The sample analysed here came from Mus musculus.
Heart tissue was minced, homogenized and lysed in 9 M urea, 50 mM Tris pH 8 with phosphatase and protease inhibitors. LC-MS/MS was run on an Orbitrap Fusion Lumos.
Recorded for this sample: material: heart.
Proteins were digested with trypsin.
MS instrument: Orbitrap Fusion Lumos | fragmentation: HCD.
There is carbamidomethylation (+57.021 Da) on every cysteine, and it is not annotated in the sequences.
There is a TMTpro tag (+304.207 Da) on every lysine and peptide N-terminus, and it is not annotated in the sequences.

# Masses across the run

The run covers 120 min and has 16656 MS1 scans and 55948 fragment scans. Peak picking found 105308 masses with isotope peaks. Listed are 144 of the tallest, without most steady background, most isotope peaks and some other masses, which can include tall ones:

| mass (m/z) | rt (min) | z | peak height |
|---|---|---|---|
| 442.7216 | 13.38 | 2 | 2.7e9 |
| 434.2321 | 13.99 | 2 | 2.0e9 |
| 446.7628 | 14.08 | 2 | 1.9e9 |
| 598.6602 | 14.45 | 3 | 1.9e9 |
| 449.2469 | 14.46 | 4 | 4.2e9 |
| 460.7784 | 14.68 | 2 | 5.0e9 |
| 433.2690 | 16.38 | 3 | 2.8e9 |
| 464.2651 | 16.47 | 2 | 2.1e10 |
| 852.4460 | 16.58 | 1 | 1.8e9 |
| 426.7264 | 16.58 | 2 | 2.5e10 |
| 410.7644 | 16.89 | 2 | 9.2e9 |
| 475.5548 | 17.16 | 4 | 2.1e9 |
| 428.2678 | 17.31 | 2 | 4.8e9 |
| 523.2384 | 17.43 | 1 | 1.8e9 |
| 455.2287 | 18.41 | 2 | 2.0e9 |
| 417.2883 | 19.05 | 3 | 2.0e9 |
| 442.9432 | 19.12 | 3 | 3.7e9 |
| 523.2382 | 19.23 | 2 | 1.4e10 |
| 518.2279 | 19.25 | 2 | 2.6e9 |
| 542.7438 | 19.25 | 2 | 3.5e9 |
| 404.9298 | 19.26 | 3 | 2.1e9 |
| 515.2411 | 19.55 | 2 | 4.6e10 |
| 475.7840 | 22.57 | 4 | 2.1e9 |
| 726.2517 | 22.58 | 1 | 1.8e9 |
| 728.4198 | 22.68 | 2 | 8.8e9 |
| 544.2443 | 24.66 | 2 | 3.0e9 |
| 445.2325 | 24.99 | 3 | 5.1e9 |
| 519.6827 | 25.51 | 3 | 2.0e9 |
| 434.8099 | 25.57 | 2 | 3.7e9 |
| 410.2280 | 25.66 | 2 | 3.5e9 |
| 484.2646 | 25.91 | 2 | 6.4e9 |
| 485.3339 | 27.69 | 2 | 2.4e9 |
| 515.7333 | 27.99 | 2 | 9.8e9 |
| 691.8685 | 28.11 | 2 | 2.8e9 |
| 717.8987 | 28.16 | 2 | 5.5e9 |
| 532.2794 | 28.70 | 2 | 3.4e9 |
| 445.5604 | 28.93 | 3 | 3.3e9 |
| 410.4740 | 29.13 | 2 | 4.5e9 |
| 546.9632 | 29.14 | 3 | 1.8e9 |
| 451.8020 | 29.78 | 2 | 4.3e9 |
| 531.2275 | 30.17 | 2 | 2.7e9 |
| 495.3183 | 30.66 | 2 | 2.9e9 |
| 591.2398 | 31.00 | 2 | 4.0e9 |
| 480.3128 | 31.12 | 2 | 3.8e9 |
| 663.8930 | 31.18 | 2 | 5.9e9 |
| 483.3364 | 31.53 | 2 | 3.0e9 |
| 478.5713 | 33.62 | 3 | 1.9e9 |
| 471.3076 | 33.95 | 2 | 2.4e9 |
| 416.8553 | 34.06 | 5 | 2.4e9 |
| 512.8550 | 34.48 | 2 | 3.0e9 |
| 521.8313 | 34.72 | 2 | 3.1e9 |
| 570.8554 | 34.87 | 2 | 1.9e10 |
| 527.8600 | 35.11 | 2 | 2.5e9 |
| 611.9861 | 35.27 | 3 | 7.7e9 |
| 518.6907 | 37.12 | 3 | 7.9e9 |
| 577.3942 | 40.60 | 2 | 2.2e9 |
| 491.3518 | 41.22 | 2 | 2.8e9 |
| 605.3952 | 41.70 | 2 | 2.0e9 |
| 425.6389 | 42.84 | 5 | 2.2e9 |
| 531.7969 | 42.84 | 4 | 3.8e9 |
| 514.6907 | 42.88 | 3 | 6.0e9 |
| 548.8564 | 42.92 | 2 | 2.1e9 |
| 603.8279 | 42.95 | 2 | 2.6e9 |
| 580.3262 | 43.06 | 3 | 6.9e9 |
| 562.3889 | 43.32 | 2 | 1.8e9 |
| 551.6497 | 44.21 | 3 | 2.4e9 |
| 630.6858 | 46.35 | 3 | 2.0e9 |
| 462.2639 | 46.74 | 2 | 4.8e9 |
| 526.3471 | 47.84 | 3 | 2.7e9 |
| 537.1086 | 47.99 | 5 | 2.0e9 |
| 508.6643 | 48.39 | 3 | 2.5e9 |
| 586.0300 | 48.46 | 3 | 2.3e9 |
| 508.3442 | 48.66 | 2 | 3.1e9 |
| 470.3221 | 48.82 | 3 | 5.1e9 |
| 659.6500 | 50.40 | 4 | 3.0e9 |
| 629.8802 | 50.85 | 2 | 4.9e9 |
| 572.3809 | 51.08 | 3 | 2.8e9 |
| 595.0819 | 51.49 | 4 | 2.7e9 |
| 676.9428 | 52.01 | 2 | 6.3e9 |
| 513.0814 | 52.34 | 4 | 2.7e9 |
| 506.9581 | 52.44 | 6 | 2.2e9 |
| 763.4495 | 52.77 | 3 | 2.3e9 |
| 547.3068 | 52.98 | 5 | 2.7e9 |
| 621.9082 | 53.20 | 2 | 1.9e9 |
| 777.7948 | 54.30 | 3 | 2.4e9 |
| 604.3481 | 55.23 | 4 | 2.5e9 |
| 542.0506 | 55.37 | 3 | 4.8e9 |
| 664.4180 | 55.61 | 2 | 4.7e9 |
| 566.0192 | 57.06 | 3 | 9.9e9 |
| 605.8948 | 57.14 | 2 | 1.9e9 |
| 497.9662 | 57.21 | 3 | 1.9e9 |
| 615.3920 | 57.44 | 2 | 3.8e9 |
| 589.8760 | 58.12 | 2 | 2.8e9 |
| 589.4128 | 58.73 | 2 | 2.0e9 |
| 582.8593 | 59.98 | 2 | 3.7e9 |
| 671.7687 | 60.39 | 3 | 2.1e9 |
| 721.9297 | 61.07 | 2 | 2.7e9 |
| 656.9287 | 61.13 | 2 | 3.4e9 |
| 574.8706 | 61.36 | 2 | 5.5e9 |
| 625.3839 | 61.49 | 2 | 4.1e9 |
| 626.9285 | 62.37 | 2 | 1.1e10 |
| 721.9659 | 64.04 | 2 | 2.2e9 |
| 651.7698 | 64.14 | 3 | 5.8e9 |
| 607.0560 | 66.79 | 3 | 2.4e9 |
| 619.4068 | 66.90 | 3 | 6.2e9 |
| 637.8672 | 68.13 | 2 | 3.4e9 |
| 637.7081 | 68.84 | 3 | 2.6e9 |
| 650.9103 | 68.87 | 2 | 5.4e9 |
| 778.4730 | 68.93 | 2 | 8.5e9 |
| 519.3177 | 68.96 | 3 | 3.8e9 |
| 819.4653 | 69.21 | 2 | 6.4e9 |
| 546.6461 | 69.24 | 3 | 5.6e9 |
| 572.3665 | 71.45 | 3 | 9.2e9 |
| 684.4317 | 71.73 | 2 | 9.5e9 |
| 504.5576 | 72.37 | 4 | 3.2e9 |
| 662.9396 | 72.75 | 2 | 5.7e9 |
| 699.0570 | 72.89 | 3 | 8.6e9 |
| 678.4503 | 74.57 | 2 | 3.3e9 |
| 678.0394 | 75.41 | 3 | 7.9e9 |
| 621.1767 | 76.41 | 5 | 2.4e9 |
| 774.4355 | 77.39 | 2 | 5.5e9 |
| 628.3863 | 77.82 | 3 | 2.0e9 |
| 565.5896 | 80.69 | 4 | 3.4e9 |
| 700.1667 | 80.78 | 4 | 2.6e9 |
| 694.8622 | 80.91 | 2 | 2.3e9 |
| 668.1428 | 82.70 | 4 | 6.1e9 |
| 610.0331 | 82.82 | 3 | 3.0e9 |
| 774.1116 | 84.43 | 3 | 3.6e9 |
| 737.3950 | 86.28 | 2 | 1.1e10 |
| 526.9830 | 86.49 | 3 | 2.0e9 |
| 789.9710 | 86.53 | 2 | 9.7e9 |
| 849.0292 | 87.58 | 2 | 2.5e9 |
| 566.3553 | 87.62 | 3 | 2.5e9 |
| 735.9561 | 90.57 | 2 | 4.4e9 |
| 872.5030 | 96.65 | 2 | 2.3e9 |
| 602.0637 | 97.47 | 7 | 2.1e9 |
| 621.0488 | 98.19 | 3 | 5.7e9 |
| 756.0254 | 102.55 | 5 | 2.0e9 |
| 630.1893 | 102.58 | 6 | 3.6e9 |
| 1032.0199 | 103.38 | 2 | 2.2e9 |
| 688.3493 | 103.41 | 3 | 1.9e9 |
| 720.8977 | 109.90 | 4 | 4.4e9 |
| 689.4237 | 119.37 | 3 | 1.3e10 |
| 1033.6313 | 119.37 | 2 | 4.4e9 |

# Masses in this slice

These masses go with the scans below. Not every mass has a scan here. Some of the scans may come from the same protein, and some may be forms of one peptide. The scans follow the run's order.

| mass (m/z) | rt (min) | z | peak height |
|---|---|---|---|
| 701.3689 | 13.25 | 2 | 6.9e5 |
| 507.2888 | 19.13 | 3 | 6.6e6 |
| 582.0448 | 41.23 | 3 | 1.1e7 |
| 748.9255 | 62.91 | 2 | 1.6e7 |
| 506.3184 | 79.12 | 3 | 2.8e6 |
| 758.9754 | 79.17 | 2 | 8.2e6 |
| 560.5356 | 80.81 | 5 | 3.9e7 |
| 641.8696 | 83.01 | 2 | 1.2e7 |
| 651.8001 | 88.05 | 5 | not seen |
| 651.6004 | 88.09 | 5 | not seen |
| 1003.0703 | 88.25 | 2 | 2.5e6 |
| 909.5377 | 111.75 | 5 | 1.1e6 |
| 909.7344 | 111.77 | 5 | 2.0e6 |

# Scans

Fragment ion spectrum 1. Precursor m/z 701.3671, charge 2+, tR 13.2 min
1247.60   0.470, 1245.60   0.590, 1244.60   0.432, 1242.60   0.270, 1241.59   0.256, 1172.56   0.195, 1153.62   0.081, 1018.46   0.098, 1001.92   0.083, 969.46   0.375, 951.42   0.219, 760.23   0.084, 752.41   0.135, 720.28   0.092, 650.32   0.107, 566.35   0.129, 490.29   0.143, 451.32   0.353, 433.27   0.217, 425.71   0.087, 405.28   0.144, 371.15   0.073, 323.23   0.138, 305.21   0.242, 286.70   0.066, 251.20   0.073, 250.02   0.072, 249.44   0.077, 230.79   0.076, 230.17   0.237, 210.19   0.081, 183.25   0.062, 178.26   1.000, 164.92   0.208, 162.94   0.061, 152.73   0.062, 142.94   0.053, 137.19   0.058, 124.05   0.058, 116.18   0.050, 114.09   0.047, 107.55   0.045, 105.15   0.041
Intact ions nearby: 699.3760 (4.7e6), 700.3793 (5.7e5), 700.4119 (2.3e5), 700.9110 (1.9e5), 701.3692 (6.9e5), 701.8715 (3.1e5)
Matched peaks: 451.32 = y1 +K, 566.35 = y2 +D, 752.41 = y4 +GE, 969.46 = y6 +GC, 433.27 = b1 +Q, 490.29 = b2 +G, 650.32 = b3 +C, 951.42 = b6 +GED, 405.28 = a1, 305.21 = tag ion
Putative peptide: QGCGEDK
Confidence in the match: 0.99

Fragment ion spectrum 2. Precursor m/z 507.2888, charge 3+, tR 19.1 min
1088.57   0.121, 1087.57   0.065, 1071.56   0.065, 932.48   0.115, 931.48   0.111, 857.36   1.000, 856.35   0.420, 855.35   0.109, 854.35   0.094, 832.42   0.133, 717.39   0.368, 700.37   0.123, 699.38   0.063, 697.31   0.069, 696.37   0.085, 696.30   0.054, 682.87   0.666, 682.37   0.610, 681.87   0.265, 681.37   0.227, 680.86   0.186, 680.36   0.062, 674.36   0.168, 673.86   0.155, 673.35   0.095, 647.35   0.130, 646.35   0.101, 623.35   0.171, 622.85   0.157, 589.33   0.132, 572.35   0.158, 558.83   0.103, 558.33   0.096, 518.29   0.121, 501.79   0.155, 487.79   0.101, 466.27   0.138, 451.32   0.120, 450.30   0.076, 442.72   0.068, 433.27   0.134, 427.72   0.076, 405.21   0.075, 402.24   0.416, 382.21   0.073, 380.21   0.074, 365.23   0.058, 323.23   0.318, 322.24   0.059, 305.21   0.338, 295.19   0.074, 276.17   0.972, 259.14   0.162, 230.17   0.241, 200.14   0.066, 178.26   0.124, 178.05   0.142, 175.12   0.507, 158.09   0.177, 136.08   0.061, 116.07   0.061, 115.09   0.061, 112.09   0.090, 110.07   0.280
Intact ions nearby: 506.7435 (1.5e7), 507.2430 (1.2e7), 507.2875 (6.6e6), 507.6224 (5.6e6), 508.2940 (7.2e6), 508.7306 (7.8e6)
Matched peaks: 175.12 = y1 +R, 276.17 = y2 +T, 405.21 = y3 +E, 518.29 = y4 +L, 589.33 = y5 +A, 717.39 = y6 +Q, 832.42 = y7 +D, 931.48 = y8 +V, 433.27 = b1 +Q, 295.19 = b2++ +R, 402.24 = b4++ +VD, 466.27 = b5++ +Q, 501.79 = b6++ +A, 558.33 = b7++ +L, 622.85 = b8++ +E, 158.09 = y1-NH3, 259.14 = y2-NH3, 699.38 = y6-H2O, 700.37 = y6-NH3, 572.35 = b2-NH3, 112.09 = imm(R-NH3), 305.21 = tag ion, 558.83 = b7++ isotope, 623.35 = b8++ isotope, 932.48 = y8 isotope
Putative peptide: QRVDQALETR
Confidence in the match: 0.99

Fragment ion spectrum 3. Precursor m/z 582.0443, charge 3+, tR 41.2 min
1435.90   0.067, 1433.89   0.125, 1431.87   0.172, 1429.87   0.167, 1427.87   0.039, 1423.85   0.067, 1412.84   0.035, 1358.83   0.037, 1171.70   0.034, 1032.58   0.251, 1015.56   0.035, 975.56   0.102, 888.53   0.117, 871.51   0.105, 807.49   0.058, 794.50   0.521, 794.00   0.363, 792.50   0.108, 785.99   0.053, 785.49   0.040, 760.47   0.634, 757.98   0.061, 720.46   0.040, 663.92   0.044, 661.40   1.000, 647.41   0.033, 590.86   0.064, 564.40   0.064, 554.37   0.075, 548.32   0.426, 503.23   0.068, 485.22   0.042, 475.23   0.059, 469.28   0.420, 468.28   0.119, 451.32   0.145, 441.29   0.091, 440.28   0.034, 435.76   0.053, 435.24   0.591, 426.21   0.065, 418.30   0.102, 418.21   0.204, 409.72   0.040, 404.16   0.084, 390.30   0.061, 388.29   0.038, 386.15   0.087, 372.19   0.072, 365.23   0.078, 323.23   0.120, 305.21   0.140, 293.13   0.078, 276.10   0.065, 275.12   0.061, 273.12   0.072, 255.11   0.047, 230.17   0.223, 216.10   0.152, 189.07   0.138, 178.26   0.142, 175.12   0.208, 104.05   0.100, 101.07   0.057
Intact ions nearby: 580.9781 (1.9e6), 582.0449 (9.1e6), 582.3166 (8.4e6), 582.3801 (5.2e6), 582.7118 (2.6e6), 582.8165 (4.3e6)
Matched peaks: 451.32 = y1 +K, 564.40 = y2 +L, 807.49 = y4 +NE, 663.92 = y6++ +SK, 418.30 = b1 +L, 590.86 = b5++, 647.41 = b6++ +L, 390.30 = a1, 305.21 = tag ion
Putative peptide: LSKNELK
Confidence in the match: 0.90

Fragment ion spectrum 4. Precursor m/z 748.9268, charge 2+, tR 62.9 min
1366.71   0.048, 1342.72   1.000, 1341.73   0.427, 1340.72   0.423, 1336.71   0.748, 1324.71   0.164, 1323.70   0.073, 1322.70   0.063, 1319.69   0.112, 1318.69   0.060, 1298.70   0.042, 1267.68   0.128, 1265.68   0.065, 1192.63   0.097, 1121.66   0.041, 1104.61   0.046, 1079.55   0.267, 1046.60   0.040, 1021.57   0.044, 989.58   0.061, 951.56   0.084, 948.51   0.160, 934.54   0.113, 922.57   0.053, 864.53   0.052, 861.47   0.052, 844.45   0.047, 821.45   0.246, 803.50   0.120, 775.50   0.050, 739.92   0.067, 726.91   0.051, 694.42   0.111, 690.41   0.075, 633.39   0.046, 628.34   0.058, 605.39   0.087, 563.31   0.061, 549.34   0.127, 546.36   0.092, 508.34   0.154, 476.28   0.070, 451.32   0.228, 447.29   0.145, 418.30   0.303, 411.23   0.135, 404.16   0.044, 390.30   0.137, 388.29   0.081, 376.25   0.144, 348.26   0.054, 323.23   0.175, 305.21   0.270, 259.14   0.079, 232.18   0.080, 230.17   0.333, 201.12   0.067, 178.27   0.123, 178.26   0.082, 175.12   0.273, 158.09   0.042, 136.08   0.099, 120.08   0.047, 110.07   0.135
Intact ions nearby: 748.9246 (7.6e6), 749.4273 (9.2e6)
Matched peaks: 175.12 = y1 +R, 476.28 = y4 +TVT, 563.31 = y5 +S, 861.47 = y8 +NAL, 948.51 = y9 +S, 1079.55 = y10 +M, 418.30 = b1 +L, 549.34 = b2 +M, 821.45 = b5 +SNA, 934.54 = b6 +L, 1021.57 = b7 +S, 158.09 = y1-NH3, 259.14 = y2-NH3, 844.45 = y8-NH3, 1104.61 = b8-H2O, 390.30 = a1, 739.92 = prec-H2O++, 404.16 = int. MSNA, 305.21 = tag ion
Putative peptide: LMSNALSTVTR
Confidence in the match: 0.99

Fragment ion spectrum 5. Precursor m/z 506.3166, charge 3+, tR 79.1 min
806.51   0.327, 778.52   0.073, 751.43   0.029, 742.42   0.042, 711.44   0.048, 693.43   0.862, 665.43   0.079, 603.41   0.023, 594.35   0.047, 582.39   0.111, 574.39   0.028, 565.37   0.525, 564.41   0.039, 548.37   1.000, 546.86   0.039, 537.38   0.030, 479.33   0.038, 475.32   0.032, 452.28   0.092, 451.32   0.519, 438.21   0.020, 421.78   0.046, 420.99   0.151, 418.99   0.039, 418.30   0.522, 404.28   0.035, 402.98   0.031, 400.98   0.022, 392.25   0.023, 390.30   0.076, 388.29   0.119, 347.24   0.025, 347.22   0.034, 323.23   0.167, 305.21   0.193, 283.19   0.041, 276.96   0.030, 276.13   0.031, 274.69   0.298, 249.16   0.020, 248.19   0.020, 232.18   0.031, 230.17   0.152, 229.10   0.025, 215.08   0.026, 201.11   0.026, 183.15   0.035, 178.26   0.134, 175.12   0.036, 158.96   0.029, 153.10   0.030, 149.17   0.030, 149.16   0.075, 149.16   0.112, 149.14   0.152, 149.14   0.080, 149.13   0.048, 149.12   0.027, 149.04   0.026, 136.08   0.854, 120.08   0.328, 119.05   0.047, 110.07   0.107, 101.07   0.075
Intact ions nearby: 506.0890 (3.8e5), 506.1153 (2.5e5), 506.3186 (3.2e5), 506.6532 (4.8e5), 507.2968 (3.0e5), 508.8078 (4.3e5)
Matched peaks: 451.32 = y1 +K, 548.37 = y2 +P, 274.69 = y2++, 711.44 = y3 +Y, 418.30 = b1 +L, 565.37 = b2 +F, 693.43 = b3 +Q, 806.51 = b4 +L, 390.30 = a1, 537.38 = a2, 665.43 = a3, 778.52 = a4, 276.13 = int. FQ, 101.07 = imm(Q), 120.08 = imm(F), 136.08 = imm(Y), 305.21 = tag ion
Putative peptide: LFQLYPK
Confidence in the match: 0.95

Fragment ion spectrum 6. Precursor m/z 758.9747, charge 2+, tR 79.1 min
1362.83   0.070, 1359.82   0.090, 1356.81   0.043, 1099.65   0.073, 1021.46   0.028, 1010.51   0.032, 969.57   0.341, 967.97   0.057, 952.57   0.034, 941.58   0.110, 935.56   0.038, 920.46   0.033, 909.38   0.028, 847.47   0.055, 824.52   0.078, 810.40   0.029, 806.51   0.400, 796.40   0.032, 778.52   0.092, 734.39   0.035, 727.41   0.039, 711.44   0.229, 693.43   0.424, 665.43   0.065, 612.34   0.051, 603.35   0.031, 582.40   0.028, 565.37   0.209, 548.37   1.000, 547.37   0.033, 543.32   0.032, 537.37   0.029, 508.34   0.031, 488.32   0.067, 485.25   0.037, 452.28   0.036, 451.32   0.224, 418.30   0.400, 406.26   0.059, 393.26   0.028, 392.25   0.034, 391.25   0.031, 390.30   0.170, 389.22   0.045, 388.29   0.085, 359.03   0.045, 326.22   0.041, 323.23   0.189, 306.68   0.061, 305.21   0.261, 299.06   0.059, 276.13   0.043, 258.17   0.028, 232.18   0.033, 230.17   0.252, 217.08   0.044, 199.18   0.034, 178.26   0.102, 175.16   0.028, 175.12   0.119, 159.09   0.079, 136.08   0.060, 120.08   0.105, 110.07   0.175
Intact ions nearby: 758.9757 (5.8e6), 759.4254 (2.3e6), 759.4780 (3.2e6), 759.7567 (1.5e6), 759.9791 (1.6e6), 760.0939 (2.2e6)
Same neutral mass as scan 5, at another charge and at about the same time. The peaks in common include that scan's b1, b2, b3, b4, y1, y2 and y3.
Matched peaks: 451.32 = y1 +K, 548.37 = y2 +P, 711.44 = y3 +Y, 824.52 = y4 +L, 952.57 = y5 +Q, 1099.65 = y6 +F, 418.30 = b1 +L, 565.37 = b2 +F, 693.43 = b3 +Q, 806.51 = b4 +L, 969.57 = b5 +Y, 935.56 = y5-NH3, 390.30 = a1, 537.37 = a2, 665.43 = a3, 778.52 = a4, 941.58 = a5, 276.13 = int. FQ, 389.22 = int. FQL, 120.08 = imm(F), 136.08 = imm(Y), 305.21 = tag ion
Putative peptide: LFQLYPK
Confidence in the match: 0.99

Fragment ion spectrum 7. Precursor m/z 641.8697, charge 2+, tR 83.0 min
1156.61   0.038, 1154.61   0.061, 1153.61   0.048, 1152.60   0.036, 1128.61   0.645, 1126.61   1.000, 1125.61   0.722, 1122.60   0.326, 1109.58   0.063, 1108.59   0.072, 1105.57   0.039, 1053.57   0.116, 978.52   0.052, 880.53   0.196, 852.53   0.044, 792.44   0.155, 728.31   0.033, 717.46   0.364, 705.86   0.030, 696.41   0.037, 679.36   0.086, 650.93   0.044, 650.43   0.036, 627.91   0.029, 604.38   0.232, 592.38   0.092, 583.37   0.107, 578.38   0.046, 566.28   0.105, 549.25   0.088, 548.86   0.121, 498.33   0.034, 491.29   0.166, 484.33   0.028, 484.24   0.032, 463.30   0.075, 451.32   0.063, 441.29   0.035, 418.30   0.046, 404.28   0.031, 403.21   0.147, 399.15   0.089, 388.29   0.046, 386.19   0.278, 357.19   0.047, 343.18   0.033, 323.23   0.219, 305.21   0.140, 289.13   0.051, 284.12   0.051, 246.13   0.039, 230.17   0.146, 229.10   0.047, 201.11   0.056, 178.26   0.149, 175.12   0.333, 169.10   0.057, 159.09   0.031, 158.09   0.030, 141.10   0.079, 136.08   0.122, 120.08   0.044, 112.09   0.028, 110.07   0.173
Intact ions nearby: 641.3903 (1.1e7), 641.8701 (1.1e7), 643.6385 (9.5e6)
Matched peaks: 175.12 = y1 +R, 403.21 = y3 +PM, 566.28 = y4 +Y, 679.36 = y5 +L, 792.44 = y6 +L, 491.29 = b1 +W, 604.38 = b2 +L, 717.46 = b3 +L, 880.53 = b4 +Y, 158.09 = y1-NH3, 289.13 = y2-NH3, 386.19 = y3-NH3, 549.25 = y4-NH3, 463.30 = a1, 852.53 = a4, 112.09 = imm(R-NH3), 136.08 = imm(Y), 159.09 = imm(W), 305.21 = tag ion
Putative peptide: WLLYPMR
Confidence in the match: 0.99

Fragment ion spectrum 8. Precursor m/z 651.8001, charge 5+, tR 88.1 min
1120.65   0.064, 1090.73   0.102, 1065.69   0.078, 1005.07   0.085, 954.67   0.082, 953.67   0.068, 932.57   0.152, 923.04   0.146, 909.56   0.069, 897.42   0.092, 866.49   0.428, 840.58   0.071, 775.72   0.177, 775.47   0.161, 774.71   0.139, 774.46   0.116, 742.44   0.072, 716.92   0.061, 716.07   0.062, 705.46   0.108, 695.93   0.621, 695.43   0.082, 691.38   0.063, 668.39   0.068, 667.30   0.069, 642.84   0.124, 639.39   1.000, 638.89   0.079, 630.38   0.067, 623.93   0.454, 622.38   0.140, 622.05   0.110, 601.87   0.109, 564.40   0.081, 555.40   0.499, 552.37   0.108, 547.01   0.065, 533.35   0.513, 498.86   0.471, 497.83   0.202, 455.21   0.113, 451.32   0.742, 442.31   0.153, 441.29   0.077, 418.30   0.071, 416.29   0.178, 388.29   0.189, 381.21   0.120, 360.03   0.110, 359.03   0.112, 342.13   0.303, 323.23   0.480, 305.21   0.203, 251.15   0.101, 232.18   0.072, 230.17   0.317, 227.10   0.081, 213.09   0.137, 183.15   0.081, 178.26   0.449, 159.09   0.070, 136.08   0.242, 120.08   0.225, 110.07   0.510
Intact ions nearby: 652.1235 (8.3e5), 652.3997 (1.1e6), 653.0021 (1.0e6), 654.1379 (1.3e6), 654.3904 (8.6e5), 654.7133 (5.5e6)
Matched peaks: 451.32 = y1 +K, 442.31 = y2++ +K, 498.86 = y3++ +I, 555.40 = y4++ +L, 623.93 = y5++ +H, 416.29 = y5+++, 705.46 = y6++ +Y, 932.57 = y10++, 622.05 = y10+++, 441.29 = b3++ +SKG, 497.83 = b4++ +L, 1065.69 = b5 +A, 533.35 = b5++, 639.39 = b7++ +PD, 695.93 = b8++ +L, 866.49 = b11++ +PED, 923.04 = b12++ +L, 213.09 = int. PD, 227.10 = int. PE, 251.15 = int. HL, 342.13 = int. PED, 455.21 = int. DLPE, 667.30 = int. PDLPED, 110.07 = imm(H), 136.08 = imm(Y), 305.21 = tag ion, 622.38 = y10+++ isotope
Putative peptide: SKGLAPDLPEDLYHLIKK picked at isotope +1
Confidence in the match: 0.99

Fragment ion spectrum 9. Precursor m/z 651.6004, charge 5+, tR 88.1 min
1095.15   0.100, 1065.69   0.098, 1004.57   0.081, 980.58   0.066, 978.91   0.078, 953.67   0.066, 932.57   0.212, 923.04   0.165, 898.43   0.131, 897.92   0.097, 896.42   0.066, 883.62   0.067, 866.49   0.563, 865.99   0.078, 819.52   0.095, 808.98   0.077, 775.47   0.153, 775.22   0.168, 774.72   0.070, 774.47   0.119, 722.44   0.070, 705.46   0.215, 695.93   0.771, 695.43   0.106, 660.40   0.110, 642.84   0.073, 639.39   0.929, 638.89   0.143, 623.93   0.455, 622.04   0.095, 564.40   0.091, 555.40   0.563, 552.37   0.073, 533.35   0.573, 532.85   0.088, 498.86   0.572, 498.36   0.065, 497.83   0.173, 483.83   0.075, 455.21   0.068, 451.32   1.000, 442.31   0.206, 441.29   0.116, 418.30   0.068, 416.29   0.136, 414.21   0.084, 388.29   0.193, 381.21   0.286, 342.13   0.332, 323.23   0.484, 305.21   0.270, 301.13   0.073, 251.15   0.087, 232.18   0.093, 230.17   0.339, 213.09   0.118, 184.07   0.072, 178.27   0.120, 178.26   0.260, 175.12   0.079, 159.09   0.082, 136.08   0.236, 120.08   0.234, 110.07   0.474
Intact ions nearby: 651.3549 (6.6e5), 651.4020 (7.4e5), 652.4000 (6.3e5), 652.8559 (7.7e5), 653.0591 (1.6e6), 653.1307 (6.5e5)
Matched peaks: 451.32 = y1 +K, 883.62 = y2 +K, 442.31 = y2++, 498.86 = y3++ +I, 555.40 = y4++ +L, 623.93 = y5++ +H, 416.29 = y5+++, 705.46 = y6++ +Y, 819.52 = y8++ +DL, 932.57 = y10++ +PE, 622.04 = y10+++, 1095.15 = y13++ +PDL, 441.29 = b3++ +SKG, 497.83 = b4++ +L, 1065.69 = b5 +A, 533.35 = b5++, 639.39 = b7++ +PD, 695.93 = b8++ +L, 808.98 = b10++ +PE, 866.49 = b11++ +D, 923.04 = b12++ +L, 1004.57 = b13++ +Y, 213.09 = int. PD, 251.15 = int. HL, 301.13 = int. YH, 342.13 = int. PED, 414.21 = int. LYH, 455.21 = int. DLPE, 110.07 = imm(H), 136.08 = imm(Y), 305.21 = tag ion
Putative peptide: SKGLAPDLPEDLYHLIKK
Confidence in the match: 0.99

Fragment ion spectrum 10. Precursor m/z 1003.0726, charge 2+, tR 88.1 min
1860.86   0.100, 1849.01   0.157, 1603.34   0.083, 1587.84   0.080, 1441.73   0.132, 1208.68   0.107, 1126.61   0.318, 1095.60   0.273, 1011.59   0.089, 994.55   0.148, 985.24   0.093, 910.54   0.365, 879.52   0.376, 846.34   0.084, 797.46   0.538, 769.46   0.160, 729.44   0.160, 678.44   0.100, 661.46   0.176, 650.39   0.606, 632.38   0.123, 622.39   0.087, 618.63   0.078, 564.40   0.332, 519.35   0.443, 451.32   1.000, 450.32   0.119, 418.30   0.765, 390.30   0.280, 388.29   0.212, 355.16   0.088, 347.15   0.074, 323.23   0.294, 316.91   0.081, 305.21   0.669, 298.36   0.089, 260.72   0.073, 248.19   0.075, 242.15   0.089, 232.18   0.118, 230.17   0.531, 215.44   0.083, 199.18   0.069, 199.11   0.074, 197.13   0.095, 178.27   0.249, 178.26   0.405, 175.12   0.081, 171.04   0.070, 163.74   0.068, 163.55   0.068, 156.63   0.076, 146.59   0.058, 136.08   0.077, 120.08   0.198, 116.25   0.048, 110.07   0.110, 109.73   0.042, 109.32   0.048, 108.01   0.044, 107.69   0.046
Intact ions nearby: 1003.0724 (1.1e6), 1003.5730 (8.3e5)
Matched peaks: 451.32 = y1 +K, 564.40 = y2 +I, 678.44 = y3 +N, 879.52 = y5 +SN, 994.55 = y6 +D, 1095.60 = y7 +T, 1208.68 = y8 +L, 1587.84 = y11 +TMF, 418.30 = b1 +L, 519.35 = b2 +T, 650.39 = b3 +M, 797.46 = b4 +F, 910.54 = b5 +L, 1011.59 = b6 +T, 1126.61 = b7 +D, 1441.73 = b10 +SNN, 632.38 = b3-H2O, 390.30 = a1, 622.39 = a3, 769.46 = a4, 120.08 = imm(F), 305.21 = tag ion
Putative peptide: LTMFLTDSNNIK
Confidence in the match: 0.99

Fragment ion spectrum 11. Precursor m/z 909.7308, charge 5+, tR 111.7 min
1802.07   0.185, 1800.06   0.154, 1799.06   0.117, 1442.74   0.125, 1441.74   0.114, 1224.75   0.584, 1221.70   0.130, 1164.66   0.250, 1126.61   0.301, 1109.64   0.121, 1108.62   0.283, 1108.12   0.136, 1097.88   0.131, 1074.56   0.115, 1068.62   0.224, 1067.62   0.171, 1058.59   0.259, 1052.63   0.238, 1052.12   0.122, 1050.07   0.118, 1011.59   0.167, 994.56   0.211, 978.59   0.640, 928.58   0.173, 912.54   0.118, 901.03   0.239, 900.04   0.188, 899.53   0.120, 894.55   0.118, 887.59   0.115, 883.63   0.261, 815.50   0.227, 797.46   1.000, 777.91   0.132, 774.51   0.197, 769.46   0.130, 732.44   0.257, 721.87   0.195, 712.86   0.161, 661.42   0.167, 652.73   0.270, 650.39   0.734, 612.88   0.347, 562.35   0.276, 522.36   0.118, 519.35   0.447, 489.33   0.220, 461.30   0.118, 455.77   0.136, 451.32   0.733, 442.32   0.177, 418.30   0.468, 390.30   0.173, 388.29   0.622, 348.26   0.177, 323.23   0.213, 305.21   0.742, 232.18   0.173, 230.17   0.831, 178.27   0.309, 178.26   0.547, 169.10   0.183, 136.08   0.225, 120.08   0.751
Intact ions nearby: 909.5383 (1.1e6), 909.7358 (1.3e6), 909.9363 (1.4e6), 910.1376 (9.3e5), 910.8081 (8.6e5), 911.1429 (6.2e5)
Matched peaks: 451.32 = y1 +K, 883.63 = y2 +K, 442.32 = y2++, 1224.75 = y5 +PED, 612.88 = y5++, 894.55 = y7++ +MK, 978.59 = y9++ +PA, 652.73 = y9+++, 1052.12 = y10++ +F, 418.30 = b1 +L, 519.35 = b2 +T, 650.39 = b3 +M, 797.46 = b4 +F, 1011.59 = b6 +LT, 1126.61 = b7 +D, 1441.74 = b10 +SNN, 1058.59 = b13++ +IKE, 1108.12 = b14++ +V, 1164.66 = b15++ +L, 1050.07 = b13-NH3++, 390.30 = a1, 769.46 = a4, 169.10 = int. PA, 562.35 = int. KE, 661.42 = int. KEV, 732.44 = int. PAMK, 774.51 = int. IKEV, 120.08 = imm(F), 305.21 = tag ion, 1052.63 = y10++ isotope, 1108.62 = b14++ isotope, 1442.74 = b10 isotope
Putative peptide: LTMFLTDSNNIKEVLLFPAMKPEDKK picked at isotope +1
Confidence in the match: 0.85
Alternative assignments: LTMFLTDSNN[+0.9840]IKEVLLFPAMKPEDKK [0.05]
Either deamidation, or the instrument picked a heavier isotope.

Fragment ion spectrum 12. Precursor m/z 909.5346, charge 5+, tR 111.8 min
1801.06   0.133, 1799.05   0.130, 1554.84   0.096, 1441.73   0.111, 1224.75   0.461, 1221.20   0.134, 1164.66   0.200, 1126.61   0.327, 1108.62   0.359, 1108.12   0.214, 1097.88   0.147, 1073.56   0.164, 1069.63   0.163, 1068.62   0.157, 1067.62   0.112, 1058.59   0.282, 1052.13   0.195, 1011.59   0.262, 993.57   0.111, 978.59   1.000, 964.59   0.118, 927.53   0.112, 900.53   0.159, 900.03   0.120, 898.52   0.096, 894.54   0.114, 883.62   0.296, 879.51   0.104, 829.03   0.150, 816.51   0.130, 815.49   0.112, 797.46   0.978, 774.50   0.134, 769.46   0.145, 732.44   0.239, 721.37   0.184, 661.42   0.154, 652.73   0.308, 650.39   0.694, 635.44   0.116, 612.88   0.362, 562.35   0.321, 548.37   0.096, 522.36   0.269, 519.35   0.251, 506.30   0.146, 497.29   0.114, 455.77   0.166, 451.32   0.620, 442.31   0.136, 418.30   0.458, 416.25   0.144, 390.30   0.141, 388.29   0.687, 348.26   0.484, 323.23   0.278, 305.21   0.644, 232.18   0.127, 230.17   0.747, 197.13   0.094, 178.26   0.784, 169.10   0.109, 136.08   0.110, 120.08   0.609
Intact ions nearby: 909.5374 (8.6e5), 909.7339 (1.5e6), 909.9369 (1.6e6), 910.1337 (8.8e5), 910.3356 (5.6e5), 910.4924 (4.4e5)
Against scan 10, this peptide measures about 2538.51 Da heavier. Shared peaks include that scan's b1, b2, b3, b4, b6, b7, b10 and y1.
Matched peaks: 451.32 = y1 +K, 883.62 = y2 +K, 442.31 = y2++, 1224.75 = y5 +PED, 612.88 = y5++, 829.03 = y6++ +K, 894.54 = y7++ +M, 978.59 = y9++ +PA, 652.73 = y9+++, 1052.13 = y10++ +F, 418.30 = b1 +L, 519.35 = b2 +T, 650.39 = b3 +M, 797.46 = b4 +F, 1011.59 = b6 +LT, 1126.61 = b7 +D, 1441.73 = b10 +SNN, 1058.59 = b13++ +IKE, 1108.12 = b14++ +V, 1164.66 = b15++ +L, 1221.20 = b16++ +L, 993.57 = b6-H2O, 390.30 = a1, 769.46 = a4, 169.10 = int. PA, 562.35 = int. KE, 661.42 = int. KEV, 732.44 = int. PAMK, 774.50 = int. IKEV, 120.08 = imm(F), 305.21 = tag ion, 1108.62 = b14++ isotope
Putative peptide: LTMFLTDSNNIKEVLLFPAMKPEDKK
Confidence in the match: 0.99

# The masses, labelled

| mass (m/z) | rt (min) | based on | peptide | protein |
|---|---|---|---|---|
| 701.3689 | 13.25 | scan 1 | QGCGEDK | Itga7 (or a close relative) |
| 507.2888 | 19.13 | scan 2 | QRVDQALETR | Itga7 |
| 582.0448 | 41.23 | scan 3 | LSKNELK | Kars1 |
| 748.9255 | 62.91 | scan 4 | LMSNALSTVTR | Mtch1 |
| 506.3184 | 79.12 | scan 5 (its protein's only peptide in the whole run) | LFQLYPK | Mrpl41 (rests on one peptide) |
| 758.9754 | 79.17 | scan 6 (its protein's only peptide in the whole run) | LFQLYPK | Mrpl41 (rests on one peptide) |
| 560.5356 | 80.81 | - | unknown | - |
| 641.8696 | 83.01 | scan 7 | WLLYPMR | Itga7 |
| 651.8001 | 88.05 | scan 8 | SKGLAPDLPEDLYHLIKK picked at isotope +1 | Rps13 |
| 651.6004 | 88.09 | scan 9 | SKGLAPDLPEDLYHLIKK | Rps13 |
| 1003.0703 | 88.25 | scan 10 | LTMFLTDSNNIK | Kars1 |
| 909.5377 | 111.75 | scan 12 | LTMFLTDSNNIKEVLLFPAMKPEDKK | Kars1 |
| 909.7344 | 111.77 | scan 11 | LTMFLTDSNNIKEVLLFPAMKPEDKK picked at isotope +1 | Kars1 |

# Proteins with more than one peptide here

- Scans 1, 2 and 7: 3 peptides of Integrin alpha-7 (Itga7, Q61738). These scans cover residues 148-157, 679-685 and 918-924 of its 1179 residues. 1 of the peptides could also come from a close relative.
- Scans 3, 10, 11 and 12: 3 peptides of Lysine--tRNA ligase (Kars1, Q99MN1). These scans cover residues 17-23 and 552-577 of its 595 residues.